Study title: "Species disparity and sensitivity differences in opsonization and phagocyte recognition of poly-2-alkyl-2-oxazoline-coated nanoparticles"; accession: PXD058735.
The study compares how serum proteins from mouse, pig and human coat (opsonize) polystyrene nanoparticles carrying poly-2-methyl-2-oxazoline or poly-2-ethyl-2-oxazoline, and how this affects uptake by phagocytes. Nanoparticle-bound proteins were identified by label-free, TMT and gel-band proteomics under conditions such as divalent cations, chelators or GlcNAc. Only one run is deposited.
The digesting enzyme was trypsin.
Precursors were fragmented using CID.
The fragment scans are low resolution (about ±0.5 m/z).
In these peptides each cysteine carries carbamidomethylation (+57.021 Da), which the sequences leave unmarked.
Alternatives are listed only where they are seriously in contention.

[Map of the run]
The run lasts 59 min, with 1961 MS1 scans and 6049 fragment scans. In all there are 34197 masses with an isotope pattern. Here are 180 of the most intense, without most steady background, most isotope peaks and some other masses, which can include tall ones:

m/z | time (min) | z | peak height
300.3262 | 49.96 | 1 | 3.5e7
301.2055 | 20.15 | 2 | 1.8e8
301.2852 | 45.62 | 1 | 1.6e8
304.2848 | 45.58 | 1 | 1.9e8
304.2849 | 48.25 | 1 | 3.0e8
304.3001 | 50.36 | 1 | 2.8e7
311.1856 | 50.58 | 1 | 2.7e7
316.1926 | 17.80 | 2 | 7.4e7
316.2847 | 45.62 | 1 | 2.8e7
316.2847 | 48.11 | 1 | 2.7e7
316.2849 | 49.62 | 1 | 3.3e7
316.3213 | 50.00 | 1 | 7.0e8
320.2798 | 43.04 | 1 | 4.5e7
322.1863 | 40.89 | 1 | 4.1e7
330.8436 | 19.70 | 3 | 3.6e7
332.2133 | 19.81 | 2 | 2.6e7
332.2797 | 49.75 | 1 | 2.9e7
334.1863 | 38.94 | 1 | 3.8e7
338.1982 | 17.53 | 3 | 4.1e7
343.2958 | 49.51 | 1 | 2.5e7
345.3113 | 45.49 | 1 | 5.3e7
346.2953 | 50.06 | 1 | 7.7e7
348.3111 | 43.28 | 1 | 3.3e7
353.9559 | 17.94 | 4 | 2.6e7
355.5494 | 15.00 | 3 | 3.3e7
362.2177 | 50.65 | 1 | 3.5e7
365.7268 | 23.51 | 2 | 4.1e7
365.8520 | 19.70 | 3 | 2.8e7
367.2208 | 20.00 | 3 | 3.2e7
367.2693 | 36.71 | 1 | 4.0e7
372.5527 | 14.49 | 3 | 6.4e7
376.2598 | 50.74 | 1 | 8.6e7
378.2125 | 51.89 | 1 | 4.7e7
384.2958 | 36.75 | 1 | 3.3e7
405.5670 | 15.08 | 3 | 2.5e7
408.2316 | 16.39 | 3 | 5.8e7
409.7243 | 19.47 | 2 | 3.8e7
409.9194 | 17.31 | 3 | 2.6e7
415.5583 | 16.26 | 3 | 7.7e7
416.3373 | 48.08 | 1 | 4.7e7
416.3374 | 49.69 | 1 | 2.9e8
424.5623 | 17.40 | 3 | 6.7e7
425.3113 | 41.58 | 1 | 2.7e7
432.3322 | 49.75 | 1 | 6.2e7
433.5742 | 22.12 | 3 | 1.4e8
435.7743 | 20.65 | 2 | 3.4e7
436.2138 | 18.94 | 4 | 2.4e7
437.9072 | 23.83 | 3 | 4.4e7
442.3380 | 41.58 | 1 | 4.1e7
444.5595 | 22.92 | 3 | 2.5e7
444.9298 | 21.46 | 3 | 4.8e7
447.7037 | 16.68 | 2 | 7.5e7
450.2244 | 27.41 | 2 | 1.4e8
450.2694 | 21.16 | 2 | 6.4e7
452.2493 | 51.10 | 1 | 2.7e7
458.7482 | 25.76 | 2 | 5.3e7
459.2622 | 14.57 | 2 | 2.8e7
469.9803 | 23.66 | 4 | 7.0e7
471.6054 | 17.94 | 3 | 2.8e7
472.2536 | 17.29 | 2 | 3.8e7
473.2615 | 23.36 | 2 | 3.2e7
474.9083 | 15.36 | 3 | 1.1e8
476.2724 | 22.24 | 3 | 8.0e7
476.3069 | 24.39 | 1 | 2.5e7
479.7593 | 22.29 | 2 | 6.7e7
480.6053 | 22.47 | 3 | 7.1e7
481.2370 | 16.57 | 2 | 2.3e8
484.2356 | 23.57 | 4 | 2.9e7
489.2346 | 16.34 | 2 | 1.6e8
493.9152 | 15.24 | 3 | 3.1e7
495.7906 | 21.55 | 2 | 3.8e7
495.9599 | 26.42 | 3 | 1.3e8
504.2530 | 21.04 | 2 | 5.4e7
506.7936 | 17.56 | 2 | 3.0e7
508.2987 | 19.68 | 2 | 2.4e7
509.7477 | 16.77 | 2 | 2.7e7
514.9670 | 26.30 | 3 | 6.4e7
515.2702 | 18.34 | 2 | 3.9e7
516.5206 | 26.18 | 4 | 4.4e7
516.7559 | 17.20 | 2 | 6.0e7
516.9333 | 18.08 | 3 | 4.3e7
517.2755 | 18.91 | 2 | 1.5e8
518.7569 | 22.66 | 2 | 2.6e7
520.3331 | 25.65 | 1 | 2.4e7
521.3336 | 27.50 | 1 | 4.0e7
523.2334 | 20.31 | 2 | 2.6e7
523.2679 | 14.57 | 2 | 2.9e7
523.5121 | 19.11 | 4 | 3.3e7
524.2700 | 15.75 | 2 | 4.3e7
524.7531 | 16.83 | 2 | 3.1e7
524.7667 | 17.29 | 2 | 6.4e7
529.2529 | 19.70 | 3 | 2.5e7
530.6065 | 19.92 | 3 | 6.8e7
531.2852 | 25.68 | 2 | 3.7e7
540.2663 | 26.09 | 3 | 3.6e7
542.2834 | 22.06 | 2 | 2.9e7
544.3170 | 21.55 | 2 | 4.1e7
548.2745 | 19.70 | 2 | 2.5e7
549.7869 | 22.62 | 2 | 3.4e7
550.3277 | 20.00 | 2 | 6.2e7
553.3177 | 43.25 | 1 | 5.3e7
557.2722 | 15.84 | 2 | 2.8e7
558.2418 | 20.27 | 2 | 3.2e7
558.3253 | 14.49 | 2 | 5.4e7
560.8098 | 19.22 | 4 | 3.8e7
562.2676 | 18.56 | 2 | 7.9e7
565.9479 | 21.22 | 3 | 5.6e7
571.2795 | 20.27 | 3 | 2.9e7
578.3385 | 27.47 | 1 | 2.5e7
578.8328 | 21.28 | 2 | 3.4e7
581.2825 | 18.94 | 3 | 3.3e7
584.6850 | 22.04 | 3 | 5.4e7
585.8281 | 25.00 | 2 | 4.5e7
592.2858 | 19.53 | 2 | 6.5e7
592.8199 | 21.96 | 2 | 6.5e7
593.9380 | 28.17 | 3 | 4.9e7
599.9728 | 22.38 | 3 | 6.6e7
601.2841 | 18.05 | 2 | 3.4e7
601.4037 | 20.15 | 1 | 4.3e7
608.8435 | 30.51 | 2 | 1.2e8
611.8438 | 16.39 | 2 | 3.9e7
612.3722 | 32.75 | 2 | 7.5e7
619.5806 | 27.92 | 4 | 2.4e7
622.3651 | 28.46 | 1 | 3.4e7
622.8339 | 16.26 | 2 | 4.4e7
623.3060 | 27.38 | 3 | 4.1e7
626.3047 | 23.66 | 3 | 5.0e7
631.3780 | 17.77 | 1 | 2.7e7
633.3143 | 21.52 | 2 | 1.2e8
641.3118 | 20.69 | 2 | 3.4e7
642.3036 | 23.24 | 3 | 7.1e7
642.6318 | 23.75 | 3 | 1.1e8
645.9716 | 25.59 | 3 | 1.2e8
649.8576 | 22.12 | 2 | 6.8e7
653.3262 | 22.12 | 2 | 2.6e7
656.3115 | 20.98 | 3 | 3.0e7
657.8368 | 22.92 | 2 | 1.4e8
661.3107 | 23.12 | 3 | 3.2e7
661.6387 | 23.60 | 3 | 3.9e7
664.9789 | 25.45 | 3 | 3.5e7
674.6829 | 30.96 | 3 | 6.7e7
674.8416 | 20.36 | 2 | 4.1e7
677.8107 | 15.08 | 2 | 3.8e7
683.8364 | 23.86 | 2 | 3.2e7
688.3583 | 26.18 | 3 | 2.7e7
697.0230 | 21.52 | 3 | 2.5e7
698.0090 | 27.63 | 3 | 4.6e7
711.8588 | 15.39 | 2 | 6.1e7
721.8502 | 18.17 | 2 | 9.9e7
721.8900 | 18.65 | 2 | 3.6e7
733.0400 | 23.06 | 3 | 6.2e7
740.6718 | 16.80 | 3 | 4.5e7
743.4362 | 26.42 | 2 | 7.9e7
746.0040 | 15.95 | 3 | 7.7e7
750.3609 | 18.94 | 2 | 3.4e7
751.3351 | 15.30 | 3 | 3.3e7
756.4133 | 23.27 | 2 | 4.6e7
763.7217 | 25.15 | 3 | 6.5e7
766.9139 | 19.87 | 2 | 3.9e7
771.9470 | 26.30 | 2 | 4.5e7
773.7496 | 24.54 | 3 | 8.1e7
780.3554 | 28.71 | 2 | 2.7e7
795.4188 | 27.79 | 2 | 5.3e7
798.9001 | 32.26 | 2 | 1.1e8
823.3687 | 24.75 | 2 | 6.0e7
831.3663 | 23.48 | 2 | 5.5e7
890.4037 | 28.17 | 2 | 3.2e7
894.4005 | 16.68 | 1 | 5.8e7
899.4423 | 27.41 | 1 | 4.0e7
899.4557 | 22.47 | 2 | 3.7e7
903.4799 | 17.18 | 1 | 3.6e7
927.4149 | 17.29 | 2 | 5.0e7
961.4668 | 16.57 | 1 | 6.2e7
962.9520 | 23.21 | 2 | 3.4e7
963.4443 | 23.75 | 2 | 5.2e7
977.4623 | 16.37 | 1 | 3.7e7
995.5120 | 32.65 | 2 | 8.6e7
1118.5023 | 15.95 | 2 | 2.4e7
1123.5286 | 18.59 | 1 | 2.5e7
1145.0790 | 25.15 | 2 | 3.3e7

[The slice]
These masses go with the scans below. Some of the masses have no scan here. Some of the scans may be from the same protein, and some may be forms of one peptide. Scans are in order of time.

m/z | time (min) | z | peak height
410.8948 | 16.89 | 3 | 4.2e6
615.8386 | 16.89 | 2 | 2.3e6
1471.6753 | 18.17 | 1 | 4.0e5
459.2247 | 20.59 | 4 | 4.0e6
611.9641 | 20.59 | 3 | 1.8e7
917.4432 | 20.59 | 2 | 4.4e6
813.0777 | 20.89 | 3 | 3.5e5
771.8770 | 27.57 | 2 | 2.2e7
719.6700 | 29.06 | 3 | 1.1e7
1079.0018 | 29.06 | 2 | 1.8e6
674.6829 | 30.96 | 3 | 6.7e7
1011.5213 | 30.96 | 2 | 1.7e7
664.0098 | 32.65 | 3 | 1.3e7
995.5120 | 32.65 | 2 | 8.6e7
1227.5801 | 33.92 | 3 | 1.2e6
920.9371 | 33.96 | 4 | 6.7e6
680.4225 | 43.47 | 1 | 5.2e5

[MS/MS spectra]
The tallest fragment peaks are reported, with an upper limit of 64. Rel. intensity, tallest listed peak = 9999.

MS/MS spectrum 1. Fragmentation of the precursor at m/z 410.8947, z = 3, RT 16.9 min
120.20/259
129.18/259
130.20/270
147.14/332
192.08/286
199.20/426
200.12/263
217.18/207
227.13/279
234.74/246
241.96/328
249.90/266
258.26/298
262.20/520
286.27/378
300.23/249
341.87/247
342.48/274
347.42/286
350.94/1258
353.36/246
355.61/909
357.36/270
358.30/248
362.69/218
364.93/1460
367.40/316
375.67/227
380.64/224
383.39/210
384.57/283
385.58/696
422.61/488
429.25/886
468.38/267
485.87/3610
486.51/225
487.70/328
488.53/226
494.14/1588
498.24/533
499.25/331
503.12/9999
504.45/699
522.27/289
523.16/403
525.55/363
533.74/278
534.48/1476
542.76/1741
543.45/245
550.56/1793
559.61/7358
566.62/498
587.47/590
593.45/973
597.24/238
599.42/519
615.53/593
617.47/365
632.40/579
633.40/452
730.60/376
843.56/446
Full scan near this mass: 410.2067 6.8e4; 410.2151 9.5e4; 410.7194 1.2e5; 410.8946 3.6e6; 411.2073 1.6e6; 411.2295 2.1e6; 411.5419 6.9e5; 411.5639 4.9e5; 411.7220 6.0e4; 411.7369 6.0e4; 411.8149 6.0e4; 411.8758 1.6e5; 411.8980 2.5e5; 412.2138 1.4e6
Proposed peptides:
#1 LLRDTEDLQK (prob. 99%)
Protein: a variant or close relative of Apolipoprotein E (APOE, P18650, Sus scrofa)
Fragment ions:
* 147.14 = y1
* 199.20 = a2
* 227.13 = b2
* 364.93 = b6(2+)
* 383.39 = b3
* 494.14 = y8-H2O(2+) or y8-NH3(2+)
* 498.24 = b4
* 503.12 = y8(2+) or y4
* 542.76 = b9(2+)
* 550.56 = y9-H2O(2+)
* 559.61 = y9(2+)
* 599.42 = b5
* 632.40 = y5
* 843.56 = b7

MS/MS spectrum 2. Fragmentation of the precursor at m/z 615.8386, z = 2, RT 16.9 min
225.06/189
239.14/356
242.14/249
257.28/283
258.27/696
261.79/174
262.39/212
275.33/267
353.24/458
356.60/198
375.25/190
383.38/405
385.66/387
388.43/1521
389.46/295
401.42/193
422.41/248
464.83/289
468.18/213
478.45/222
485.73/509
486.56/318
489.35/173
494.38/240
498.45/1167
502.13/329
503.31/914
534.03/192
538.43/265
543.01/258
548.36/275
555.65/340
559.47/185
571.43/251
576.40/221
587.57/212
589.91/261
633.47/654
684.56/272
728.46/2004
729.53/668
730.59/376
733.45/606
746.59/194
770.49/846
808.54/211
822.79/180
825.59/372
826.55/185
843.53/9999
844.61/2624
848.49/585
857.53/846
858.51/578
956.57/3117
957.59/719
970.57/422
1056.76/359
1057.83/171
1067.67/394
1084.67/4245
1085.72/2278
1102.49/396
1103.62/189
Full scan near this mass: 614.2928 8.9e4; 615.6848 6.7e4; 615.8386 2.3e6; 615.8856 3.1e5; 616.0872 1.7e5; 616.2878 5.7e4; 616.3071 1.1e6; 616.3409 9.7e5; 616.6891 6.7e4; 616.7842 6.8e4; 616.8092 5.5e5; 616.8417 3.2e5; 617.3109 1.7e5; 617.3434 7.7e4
Same neutral mass as scan 1, at another charge and at about the same time. The peaks in common include that scan's b3, b4 and b7.
Proposed peptides:
#1 LLRDTEDLQK (prob. 99%)
Protein: a variant or close relative of Apolipoprotein E (APOE, P18650, Sus scrofa)
Fragment ions:
* 257.28 = y2-H2O
* 258.27 = y2-NH3
* 275.33 = y2
* 383.38 = b3
* 388.43 = y3
* 389.46 = y3 iso1
* 498.45 = b4
* 503.31 = y4
* 571.43 = a5
* 728.46 = b6
* 729.53 = b6 iso1
* 733.45 = y6
* 825.59 = b7-H2O
* 843.53 = b7
* 844.61 = b7 iso1
* 848.49 = y7
* 956.57 = b8
* 957.59 = b8 iso1
* 1067.67 = b9-NH3
* 1084.67 = b9
* 1085.72 = b9 iso1

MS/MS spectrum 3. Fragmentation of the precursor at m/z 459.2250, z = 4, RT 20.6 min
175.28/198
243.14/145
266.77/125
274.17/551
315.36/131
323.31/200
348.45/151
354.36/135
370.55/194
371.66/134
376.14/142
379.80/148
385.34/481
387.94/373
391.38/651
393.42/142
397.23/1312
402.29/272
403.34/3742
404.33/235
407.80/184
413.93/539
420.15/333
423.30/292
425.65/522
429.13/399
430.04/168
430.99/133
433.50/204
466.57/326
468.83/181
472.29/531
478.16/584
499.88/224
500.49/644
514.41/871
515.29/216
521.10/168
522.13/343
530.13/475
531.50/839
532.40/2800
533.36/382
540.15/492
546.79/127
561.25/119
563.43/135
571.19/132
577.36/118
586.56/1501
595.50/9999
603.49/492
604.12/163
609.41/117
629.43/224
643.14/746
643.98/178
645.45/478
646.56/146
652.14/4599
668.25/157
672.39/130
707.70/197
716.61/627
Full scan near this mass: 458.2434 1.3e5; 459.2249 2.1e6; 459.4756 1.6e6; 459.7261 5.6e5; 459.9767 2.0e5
Proposed peptides:
#1 DRLDEM[Oxidation]REQLEEVR (prob. 99%)
Protein: a variant or close relative of Apolipoprotein E (APOE, P18650, Sus scrofa)
Fragment ions:
* 323.31 = y5(2+)
* 397.23 = b9(3+) or y9-NH3(3+)
* 403.34 = y3
* 404.33 = y3 iso1
* 500.49 = b4
* 514.41 = y4-H2O
* 515.29 = y4-H2O iso1
* 530.13 = y8(2+)
* 531.50 = b8(2+)
* 532.40 = y4
* 533.36 = y4 iso1
* 586.56 = b9-H2O(2+)
* 595.50 = b9(2+)
* 603.49 = y9(2+)
* 629.43 = b5
* 645.45 = y5
* 646.56 = y5 iso1
* 652.14 = b10(2+)

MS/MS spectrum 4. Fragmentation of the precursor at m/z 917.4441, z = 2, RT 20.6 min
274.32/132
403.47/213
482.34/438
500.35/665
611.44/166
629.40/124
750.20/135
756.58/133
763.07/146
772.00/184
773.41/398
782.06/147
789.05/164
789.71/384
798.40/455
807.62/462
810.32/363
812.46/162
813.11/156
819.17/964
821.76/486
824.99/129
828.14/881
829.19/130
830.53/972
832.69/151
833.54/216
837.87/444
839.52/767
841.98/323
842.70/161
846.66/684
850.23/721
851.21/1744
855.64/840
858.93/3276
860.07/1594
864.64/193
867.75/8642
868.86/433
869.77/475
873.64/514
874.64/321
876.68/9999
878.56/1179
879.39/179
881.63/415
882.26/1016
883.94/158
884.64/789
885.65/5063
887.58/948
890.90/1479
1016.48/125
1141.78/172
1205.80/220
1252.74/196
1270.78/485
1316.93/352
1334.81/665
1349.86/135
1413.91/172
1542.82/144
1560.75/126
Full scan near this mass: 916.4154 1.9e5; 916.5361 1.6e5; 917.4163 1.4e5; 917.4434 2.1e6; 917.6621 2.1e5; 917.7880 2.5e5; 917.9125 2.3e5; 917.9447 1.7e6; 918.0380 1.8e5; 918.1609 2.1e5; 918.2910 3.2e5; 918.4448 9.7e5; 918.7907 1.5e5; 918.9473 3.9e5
Proposed peptides:
#1 DRLDEM[Oxidation]REQLEEVR (prob. 99%)
Protein: a variant or close relative of Apolipoprotein E (APOE, P18650, Sus scrofa)
Fragment ions:
* 403.47 = y3
* 482.34 = b4-H2O
* 500.35 = b4
* 773.41 = y6
* 830.53 = b13(2+)
* 851.21 = y13-H2O(2+)
* 884.64 = y7-H2O
* 1205.80 = y9
* 1334.81 = y10

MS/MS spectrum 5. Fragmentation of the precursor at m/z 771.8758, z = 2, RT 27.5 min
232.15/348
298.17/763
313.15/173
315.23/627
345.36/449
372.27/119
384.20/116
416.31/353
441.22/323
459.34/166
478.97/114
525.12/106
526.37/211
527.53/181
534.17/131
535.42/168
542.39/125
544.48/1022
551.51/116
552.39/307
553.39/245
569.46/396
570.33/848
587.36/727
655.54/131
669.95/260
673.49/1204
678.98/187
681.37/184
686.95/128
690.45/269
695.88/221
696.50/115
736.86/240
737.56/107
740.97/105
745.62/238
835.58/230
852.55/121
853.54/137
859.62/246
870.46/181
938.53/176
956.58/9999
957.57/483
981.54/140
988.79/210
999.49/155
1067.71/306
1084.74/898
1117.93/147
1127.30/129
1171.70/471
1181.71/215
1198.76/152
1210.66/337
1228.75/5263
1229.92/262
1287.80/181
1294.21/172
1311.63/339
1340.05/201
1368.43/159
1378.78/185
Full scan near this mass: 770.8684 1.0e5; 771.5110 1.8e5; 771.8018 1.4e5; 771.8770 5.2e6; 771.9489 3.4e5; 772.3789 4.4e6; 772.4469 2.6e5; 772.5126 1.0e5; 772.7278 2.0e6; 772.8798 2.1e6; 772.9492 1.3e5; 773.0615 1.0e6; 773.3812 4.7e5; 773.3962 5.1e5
Proposed peptides:
#1 WQGSQPWEQALGR (prob. 99%)
Protein: Apolipoprotein E (APOE, P18650, Sus scrofa)
Fragment ions:
* 232.15 = y2
* 298.17 = b2-NH3
* 315.23 = b2
* 345.36 = y3
* 416.31 = y4
* 441.22 = b4-H2O
* 526.37 = y5-H2O
* 544.48 = y5
* 569.46 = b5-H2O
* 570.33 = b5-NH3
* 587.36 = b5
* 669.95 = y12-H2O(2+)
* 673.49 = y6
* 859.62 = y7
* 870.46 = b7
* 956.58 = y8
* 957.57 = y8 iso1
* 999.49 = b8
* 1067.71 = y9-NH3
* 1084.74 = y9
* 1171.70 = y10
* 1181.71 = b10-NH3
* 1210.66 = y11-H2O
* 1228.75 = y11
* 1229.92 = y11 iso1
* 1311.63 = b11

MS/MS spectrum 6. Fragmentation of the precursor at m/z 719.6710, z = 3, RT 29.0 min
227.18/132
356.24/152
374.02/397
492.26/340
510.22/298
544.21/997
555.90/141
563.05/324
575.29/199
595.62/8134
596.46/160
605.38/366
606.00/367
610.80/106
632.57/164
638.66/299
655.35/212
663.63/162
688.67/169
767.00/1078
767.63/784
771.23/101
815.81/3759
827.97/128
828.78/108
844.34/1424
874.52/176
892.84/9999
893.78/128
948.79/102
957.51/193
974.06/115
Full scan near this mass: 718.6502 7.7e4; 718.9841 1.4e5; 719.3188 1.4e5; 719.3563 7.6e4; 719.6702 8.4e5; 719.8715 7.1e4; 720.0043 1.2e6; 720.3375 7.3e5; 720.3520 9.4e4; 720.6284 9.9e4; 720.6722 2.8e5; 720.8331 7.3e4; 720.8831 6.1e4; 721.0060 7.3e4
Proposed peptides:
#1 EDEPGPPPEVHVWWEEPK (prob. 99%)
Protein: a variant or close relative of Apolipoprotein E (APOE, P18650, Sus scrofa)
Fragment ions:
* 374.02 = b3
* 510.22 = b5-H2O
* 544.21 = y13(3+)
* 563.05 = y14(3+)
* 595.62 = y15(3+)
* 605.38 = y9(2+)
* 638.66 = y16(3+)
* 767.00 = y12(2+)
* 815.81 = y13(2+)
* 844.34 = y14(2+)
* 892.84 = y15(2+) or b15(2+)

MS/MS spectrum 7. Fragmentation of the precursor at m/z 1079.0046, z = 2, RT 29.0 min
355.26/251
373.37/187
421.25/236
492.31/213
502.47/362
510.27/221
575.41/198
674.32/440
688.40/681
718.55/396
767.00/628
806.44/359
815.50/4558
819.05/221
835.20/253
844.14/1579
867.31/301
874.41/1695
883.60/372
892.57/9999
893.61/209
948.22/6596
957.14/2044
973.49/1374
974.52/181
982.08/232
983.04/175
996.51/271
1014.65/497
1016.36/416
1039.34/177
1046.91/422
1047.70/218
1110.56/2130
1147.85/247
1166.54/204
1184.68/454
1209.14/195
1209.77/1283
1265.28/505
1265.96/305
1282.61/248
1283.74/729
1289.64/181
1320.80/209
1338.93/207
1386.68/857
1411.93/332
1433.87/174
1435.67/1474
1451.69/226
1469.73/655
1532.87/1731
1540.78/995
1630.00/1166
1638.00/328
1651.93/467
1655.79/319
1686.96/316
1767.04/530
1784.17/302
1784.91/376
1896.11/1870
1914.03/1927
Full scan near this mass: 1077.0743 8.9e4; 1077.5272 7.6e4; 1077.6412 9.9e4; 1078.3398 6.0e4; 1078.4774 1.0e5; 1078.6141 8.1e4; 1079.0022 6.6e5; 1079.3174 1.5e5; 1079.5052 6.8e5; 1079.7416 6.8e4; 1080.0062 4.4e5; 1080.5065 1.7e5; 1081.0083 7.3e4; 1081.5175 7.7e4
The same neutral mass as scan 6, in a different charge state and at about the same time. Shared peaks include scan 6's y12(2+), y13(2+) and y14(2+).
Proposed peptides:
#1 EDEPGPPPEVHVWWEEPK (prob. 99%)
Protein: a variant or close relative of Apolipoprotein E (APOE, P18650, Sus scrofa)
Fragment ions:
* 355.26 = y3-H2O
* 373.37 = y3
* 502.47 = y4
* 510.27 = b5-H2O
* 688.40 = y5
* 718.55 = y11(2+)
* 767.00 = y12(2+)
* 815.50 = y13(2+)
* 844.14 = y14(2+)
* 874.41 = y6
* 892.57 = y15(2+)
* 948.22 = b9 or y16-H2O(2+)
* 957.14 = y16(2+)
* 973.49 = y7
* 974.52 = y7 iso1
* 1014.65 = y17(2+)
* 1110.56 = y8
* 1166.54 = b11-H2O
* 1184.68 = b11
* 1209.77 = y9
* 1283.74 = b12
* 1320.80 = y10-H2O
* 1435.67 = y11
* 1451.69 = b13-H2O
* 1469.73 = b13
* 1532.87 = y12
* 1630.00 = y13
* 1638.00 = b14-H2O
* 1655.79 = b14
* 1686.96 = y14
* 1784.91 = b15
* 1896.11 = y16-NH3 or b16-H2O
* 1914.03 = b16

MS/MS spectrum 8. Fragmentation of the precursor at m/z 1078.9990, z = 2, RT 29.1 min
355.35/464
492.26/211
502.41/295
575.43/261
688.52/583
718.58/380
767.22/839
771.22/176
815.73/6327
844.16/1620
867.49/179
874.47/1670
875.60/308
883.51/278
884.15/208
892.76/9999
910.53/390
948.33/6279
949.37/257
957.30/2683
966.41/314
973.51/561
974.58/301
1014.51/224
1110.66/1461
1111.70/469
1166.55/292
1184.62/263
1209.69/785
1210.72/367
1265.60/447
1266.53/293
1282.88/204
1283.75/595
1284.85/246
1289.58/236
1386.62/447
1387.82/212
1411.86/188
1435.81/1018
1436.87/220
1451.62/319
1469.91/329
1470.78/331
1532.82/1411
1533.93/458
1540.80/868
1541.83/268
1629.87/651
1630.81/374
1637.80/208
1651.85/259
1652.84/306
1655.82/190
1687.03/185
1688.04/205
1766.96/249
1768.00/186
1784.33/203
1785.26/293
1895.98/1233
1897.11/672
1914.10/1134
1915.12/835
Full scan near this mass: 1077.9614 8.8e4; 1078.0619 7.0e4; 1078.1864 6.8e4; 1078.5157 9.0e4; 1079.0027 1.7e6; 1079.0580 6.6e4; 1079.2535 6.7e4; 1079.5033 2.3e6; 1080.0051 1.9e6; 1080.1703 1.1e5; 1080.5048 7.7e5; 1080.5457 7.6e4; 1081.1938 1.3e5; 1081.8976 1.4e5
Same neutral mass as scan 6, in a different charge state and at about the same time. Shared peaks include scan 6's y12(2+), y13(2+) and y14(2+).
Proposed peptides:
#1 EDEPGPPPEVHVWWEEPK (prob. 99%)
Protein: a variant or close relative of Apolipoprotein E (APOE, P18650, Sus scrofa)
Fragment ions:
* 355.35 = y3-H2O
* 502.41 = y4
* 688.52 = y5
* 718.58 = y11(2+)
* 767.22 = y12(2+)
* 815.73 = y13(2+)
* 844.16 = y14(2+)
* 874.47 = y6
* 875.60 = y6 iso1
* 892.76 = y15(2+)
* 948.33 = b9
* 949.37 = b9 iso1
* 957.30 = y16(2+)
* 973.51 = y7
* 974.58 = y7 iso1
* 1014.51 = y17(2+)
* 1110.66 = y8
* 1111.70 = y8 iso1
* 1166.55 = b11-H2O
* 1184.62 = b11
* 1209.69 = y9
* 1210.72 = y9 iso1
* 1265.60 = b12-H2O
* 1266.53 = b12-H2O iso1
* 1283.75 = b12
* 1284.85 = b12 iso1
* 1435.81 = y11
* 1436.87 = y11 iso1
* 1532.82 = y12
* 1533.93 = y12 iso1
* 1629.87 = y13
* 1630.81 = y13 iso1
* 1637.80 = b14-H2O
* 1655.82 = b14
* 1895.98 = y16-NH3 or b16-H2O
* 1914.10 = b16
* 1915.12 = b16 iso1

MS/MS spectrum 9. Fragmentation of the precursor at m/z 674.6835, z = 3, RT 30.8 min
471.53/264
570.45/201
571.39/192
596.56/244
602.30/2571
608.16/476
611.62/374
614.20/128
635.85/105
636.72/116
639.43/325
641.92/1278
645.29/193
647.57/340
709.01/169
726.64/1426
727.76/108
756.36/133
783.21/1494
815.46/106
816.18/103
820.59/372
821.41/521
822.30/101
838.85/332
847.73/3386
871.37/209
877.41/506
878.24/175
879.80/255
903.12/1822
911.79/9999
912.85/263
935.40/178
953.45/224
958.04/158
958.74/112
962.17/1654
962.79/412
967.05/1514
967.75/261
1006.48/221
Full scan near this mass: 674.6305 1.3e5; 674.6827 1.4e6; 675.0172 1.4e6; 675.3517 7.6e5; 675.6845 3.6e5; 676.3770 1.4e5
Proposed peptides:
#1 VTQELTELIEESM[Oxidation]KEVK (prob. 90%)
Protein: Apolipoprotein E (APOE, P18650, Sus scrofa)
Fragment ions:
* 602.30 = y10-H2O(2+) or y15-H2O(3+)
* 611.62 = y10(2+)
* 641.92 = y16(3+)
* 726.64 = y12(2+)
* 783.21 = y13(2+)
* 847.73 = y14(2+)
* 911.79 = y15(2+)
* 962.17 = y16(2+)

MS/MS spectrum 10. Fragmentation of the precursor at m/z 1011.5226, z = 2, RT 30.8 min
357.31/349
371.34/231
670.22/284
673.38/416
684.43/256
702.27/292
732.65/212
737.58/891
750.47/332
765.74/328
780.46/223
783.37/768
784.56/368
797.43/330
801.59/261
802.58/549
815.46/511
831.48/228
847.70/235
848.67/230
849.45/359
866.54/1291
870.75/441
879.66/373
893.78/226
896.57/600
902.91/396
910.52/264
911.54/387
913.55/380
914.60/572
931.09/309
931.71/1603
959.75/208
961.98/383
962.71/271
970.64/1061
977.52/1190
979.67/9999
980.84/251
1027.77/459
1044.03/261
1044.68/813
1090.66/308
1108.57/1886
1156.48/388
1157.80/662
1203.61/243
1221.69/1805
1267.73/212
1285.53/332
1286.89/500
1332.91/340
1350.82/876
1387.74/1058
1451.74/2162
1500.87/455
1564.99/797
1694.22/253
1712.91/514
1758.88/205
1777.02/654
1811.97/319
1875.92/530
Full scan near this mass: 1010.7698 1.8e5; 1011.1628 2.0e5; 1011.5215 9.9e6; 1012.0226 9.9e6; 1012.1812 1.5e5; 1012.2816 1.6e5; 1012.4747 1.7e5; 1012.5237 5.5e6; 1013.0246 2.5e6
Proposed peptides:
#1 VTQELTELIEESM[Oxidation]KEVK (prob. 99%)
Protein: Apolipoprotein E (APOE, P18650, Sus scrofa)
Fragment ions:
* 357.31 = y3-H2O
* 737.58 = y6
* 801.59 = b7
* 847.70 = y14(2+)
* 849.45 = y7-NH3
* 866.54 = y7
* 896.57 = b8-H2O
* 911.54 = y15(2+)
* 914.60 = b8
* 977.52 = y8-H2O
* 1027.77 = b9
* 1090.66 = y9-H2O
* 1108.57 = y9
* 1203.61 = y10-H2O
* 1221.69 = y10
* 1267.73 = b11-H2O
* 1332.91 = y11-H2O
* 1350.82 = y11
* 1451.74 = y12
* 1564.99 = y13
* 1758.88 = b15-H2O
* 1777.02 = b15
* 1875.92 = b16

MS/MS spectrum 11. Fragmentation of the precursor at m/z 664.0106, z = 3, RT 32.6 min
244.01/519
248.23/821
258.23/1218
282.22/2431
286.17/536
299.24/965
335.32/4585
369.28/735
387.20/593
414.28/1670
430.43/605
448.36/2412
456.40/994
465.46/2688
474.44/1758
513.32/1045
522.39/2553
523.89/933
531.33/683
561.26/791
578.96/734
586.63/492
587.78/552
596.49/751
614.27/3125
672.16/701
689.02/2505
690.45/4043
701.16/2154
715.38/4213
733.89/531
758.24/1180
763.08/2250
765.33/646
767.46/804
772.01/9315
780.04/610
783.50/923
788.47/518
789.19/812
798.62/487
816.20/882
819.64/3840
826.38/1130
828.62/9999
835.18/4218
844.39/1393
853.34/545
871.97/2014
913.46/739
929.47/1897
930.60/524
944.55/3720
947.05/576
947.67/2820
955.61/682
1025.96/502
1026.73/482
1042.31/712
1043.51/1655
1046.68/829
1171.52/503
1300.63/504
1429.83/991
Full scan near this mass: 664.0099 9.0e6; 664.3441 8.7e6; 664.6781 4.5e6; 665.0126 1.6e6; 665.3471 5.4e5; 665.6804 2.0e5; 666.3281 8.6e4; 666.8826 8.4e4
Proposed peptides:
#1 WVQSLSDQVQEELLSTK (prob. 99%)
Protein: Apolipoprotein E (APOE, P18650, Sus scrofa)
Fragment ions:
* 248.23 = y2
* 258.23 = a2
* 286.17 = b2
* 335.32 = y3
* 414.28 = b3
* 430.43 = y4-H2O
* 448.36 = y4
* 465.46 = y8-H2O(2+)
* 474.44 = y8(2+)
* 513.32 = b9-H2O(2+)
* 522.39 = b9(2+)
* 523.89 = y9(2+)
* 561.26 = y5
* 578.96 = y10-H2O(2+)
* 587.78 = y10(2+)
* 596.49 = b5-H2O
* 614.27 = b5
* 689.02 = y12(2+)
* 690.45 = y6
* 715.38 = b12(2+)
* 763.08 = b13-H2O(2+)
* 772.01 = b13(2+)
* 780.04 = y14-H2O(2+)
* 788.47 = a7
* 789.19 = y14(2+)
* 819.64 = y7
* 828.62 = b14(2+)
* 853.34 = y15(2+)
* 871.97 = b15(2+)
* 913.46 = b16-H2O(2+)
* 944.55 = b8
* 947.67 = y8
* 1043.51 = b9
* 1046.68 = y9
* 1171.52 = b10
* 1300.63 = b11
* 1429.83 = b12

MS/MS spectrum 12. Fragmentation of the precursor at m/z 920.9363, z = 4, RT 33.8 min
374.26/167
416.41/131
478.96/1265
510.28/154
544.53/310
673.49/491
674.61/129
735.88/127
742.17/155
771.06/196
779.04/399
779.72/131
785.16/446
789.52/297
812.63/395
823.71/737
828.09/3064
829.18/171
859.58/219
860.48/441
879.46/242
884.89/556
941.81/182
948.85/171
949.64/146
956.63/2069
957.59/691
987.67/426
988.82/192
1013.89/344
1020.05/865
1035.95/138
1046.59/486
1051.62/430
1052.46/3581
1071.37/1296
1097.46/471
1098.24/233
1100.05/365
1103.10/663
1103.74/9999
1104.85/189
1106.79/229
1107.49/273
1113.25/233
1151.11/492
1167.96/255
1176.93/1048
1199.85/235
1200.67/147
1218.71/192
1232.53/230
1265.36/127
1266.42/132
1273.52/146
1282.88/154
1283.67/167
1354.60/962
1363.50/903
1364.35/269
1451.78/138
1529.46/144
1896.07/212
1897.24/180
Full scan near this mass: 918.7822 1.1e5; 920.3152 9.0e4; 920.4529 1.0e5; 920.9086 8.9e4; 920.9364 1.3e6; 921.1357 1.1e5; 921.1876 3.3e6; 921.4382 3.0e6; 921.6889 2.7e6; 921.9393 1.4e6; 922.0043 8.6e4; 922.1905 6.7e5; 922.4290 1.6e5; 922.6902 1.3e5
Against scan 5, the neutral mass is about 2137.98 Da heavier. The peaks in common include that scan's y5, y6, y7 and y8.
Proposed peptides:
#1 EDEPGPPPEVHVWWEEPKWQGSQPWEQALGR (prob. 90%)
Protein: a variant or close relative of Apolipoprotein E (APOE, P18650, Sus scrofa)
Fragment ions:
* 478.96 = y8(2+)
* 544.53 = y5
* 673.49 = y6
* 674.61 = y6 iso1
* 828.09 = b14(2+)
* 859.58 = y7
* 956.63 = y8
* 1106.79 = y18(2+)
* 1199.85 = y19(2+)
* 1354.60 = b23-NH3(2+) or b23-H2O(2+)
* 1363.50 = b23(2+)

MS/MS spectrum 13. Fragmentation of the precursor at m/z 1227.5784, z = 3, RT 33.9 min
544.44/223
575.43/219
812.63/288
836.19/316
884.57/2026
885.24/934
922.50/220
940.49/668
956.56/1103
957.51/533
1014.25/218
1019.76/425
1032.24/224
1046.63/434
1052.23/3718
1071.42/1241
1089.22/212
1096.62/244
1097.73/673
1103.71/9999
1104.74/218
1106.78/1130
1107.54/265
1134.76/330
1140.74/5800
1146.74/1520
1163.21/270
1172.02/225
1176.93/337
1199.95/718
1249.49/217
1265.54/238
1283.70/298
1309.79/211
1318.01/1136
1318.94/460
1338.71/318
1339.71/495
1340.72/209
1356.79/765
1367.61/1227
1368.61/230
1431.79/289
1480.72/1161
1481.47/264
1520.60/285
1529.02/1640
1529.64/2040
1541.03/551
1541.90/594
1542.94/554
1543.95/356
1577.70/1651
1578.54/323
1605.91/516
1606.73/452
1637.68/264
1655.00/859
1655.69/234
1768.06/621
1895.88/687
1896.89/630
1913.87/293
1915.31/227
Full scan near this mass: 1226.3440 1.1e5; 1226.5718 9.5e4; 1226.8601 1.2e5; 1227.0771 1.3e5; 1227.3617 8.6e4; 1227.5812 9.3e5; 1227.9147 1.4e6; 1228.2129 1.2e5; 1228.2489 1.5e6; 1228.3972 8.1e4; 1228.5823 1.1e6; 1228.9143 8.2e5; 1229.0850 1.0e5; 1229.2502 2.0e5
Same neutral mass as scan 12, at another charge and at about the same time. Recurring here: that scan's y5, y8, y18(2+) and y19(2+).
Proposed peptides:
#1 EDEPGPPPEVHVWWEEPKWQGSQPWEQALGR (prob. 99%)
Protein: a variant or close relative of Apolipoprotein E (APOE, P18650, Sus scrofa)
Fragment ions:
* 544.44 = y5
* 836.19 = y14(2+)
* 884.57 = y15(2+)
* 956.56 = y8
* 1052.23 = y26(3+)
* 1103.71 = y28(3+)
* 1106.78 = y18(2+)
* 1163.21 = b19(2+)
* 1199.95 = y19(2+)
* 1249.49 = y20(2+)
* 1283.70 = b12
* 1318.01 = y21(2+)
* 1338.71 = y12-H2O
* 1339.71 = y12-NH3
* 1340.72 = y12-NH3 iso1
* 1356.79 = y12
* 1367.61 = y22(2+)
* 1431.79 = y23(2+)
* 1480.72 = y24(2+)
* 1529.02 = y25(2+)
* 1577.70 = y26(2+)
* 1605.91 = y27(2+)
* 1655.69 = b14
* 1768.06 = y15
* 1913.87 = b16

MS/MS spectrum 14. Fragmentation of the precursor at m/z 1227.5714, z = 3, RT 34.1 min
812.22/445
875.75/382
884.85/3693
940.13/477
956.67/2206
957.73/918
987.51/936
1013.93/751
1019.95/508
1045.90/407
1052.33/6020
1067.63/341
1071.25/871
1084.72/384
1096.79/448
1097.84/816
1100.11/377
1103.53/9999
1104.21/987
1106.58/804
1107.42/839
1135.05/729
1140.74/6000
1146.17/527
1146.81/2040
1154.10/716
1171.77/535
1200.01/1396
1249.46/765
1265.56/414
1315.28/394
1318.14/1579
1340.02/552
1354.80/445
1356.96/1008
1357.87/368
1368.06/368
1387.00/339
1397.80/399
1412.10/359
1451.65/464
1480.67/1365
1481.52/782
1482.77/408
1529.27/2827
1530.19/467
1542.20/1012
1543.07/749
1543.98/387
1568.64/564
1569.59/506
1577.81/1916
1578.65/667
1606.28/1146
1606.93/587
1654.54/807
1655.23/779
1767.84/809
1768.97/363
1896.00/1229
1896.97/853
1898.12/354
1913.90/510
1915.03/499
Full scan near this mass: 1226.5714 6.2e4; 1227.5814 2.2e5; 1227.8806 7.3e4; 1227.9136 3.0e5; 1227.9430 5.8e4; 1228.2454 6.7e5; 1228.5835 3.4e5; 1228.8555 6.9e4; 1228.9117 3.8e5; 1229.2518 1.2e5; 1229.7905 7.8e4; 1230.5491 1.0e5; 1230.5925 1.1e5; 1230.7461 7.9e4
Same precursor as scan 13 and at about the same time. Recurring here: scan 13's y15(2+), y18(2+), y19(2+), y20(2+), y24(2+), y26(3+), y27(2+) and y28(3+).
Proposed peptides:
#1 EDEPGPPPEVHVWWEEPKWQGSQPWEQALGR (prob. 99%)
Protein: a variant or close relative of Apolipoprotein E (APOE, P18650, Sus scrofa)
Fragment ions:
* 884.85 = y15(2+)
* 956.67 = y8
* 987.51 = y24(3+)
* 1052.33 = y26(3+)
* 1067.63 = y9-NH3
* 1071.25 = y27(3+)
* 1084.72 = y9
* 1097.84 = y18-H2O(2+) or y28-NH3(3+)
* 1103.53 = y28(3+)
* 1106.58 = y18(2+)
* 1171.77 = y10
* 1200.01 = y19(2+)
* 1249.46 = y20(2+)
* 1356.96 = y12
* 1357.87 = y12 iso1
* 1451.65 = b13-H2O
* 1480.67 = y24(2+)
* 1606.28 = y27(2+)
* 1654.54 = y28(2+)
* 1767.84 = y15
* 1768.97 = y15 iso1
* 1896.00 = b16-H2O
* 1913.90 = b16
* 1915.03 = b16 iso1

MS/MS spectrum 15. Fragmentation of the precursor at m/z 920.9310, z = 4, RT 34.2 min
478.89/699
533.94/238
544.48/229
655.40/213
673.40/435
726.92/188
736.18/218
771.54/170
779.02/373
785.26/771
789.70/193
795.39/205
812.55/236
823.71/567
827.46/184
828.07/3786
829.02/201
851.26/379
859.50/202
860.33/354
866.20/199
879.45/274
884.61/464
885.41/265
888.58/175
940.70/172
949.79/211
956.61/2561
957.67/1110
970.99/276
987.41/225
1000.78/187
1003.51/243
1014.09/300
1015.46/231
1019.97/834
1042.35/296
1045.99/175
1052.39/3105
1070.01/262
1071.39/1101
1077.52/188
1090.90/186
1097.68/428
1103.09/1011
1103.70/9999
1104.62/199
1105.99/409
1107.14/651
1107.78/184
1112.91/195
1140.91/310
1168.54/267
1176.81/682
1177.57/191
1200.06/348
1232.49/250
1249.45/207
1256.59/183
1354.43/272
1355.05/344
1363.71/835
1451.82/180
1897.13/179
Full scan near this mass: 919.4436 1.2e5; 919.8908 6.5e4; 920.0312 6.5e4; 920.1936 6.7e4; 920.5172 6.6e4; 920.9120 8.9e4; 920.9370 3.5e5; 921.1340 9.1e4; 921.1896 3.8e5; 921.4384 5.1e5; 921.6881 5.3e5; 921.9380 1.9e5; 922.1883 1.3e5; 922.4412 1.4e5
Same neutral mass as scan 14, in a different charge state and at about the same time. Shared peaks include that scan's y8, y20(2+), y24(3+) and y28(3+).
Proposed peptides:
#1 EDEPGPPPEVHVWWEEPKWQGSQPWEQALGR (prob. 99%)
Protein: a variant or close relative of Apolipoprotein E (APOE, P18650, Sus scrofa)
Fragment ions:
* 478.89 = y8(2+)
* 544.48 = y5
* 655.40 = y6-H2O
* 673.40 = y6
* 828.07 = b14(2+)
* 859.50 = y7
* 956.61 = y8
* 987.41 = y24(3+)
* 1019.97 = y25(3+)
* 1070.01 = b18(2+)
* 1103.70 = y28(3+)
* 1249.45 = y20(2+)

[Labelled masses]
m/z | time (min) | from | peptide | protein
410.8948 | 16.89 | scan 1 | LLRDTEDLQK | a variant or close relative of APOE
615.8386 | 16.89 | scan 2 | LLRDTEDLQK | a variant or close relative of APOE
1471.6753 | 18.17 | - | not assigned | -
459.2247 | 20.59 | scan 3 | DRLDEM[Oxidation]REQLEEVR | a variant or close relative of APOE
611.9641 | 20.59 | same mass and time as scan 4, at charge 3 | DRLDEM[Oxidation]REQLEEVR | a variant or close relative of APOE
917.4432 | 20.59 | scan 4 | DRLDEM[Oxidation]REQLEEVR | a variant or close relative of APOE
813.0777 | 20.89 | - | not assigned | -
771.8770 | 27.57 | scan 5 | WQGSQPWEQALGR | APOE
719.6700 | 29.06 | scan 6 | EDEPGPPPEVHVWWEEPK | a variant or close relative of APOE
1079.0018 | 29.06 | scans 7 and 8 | EDEPGPPPEVHVWWEEPK | a variant or close relative of APOE
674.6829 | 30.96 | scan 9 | VTQELTELIEESM[Oxidation]KEVK | APOE
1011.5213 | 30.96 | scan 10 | VTQELTELIEESM[Oxidation]KEVK | APOE
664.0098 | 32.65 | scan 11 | WVQSLSDQVQEELLSTK | APOE
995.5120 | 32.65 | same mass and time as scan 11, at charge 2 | WVQSLSDQVQEELLSTK | APOE
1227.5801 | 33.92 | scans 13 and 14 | EDEPGPPPEVHVWWEEPKWQGSQPWEQALGR | a variant or close relative of APOE
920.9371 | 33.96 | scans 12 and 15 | EDEPGPPPEVHVWWEEPKWQGSQPWEQALGR | a variant or close relative of APOE
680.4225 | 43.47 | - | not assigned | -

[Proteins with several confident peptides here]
- Scans 1, 2, 3, 4, 5, 6, 7, 8, 9, 10, 11, 12, 13, 14 and 15: 7 peptides of Apolipoprotein E (APOE, P18650, Sus scrofa) or of its close relatives.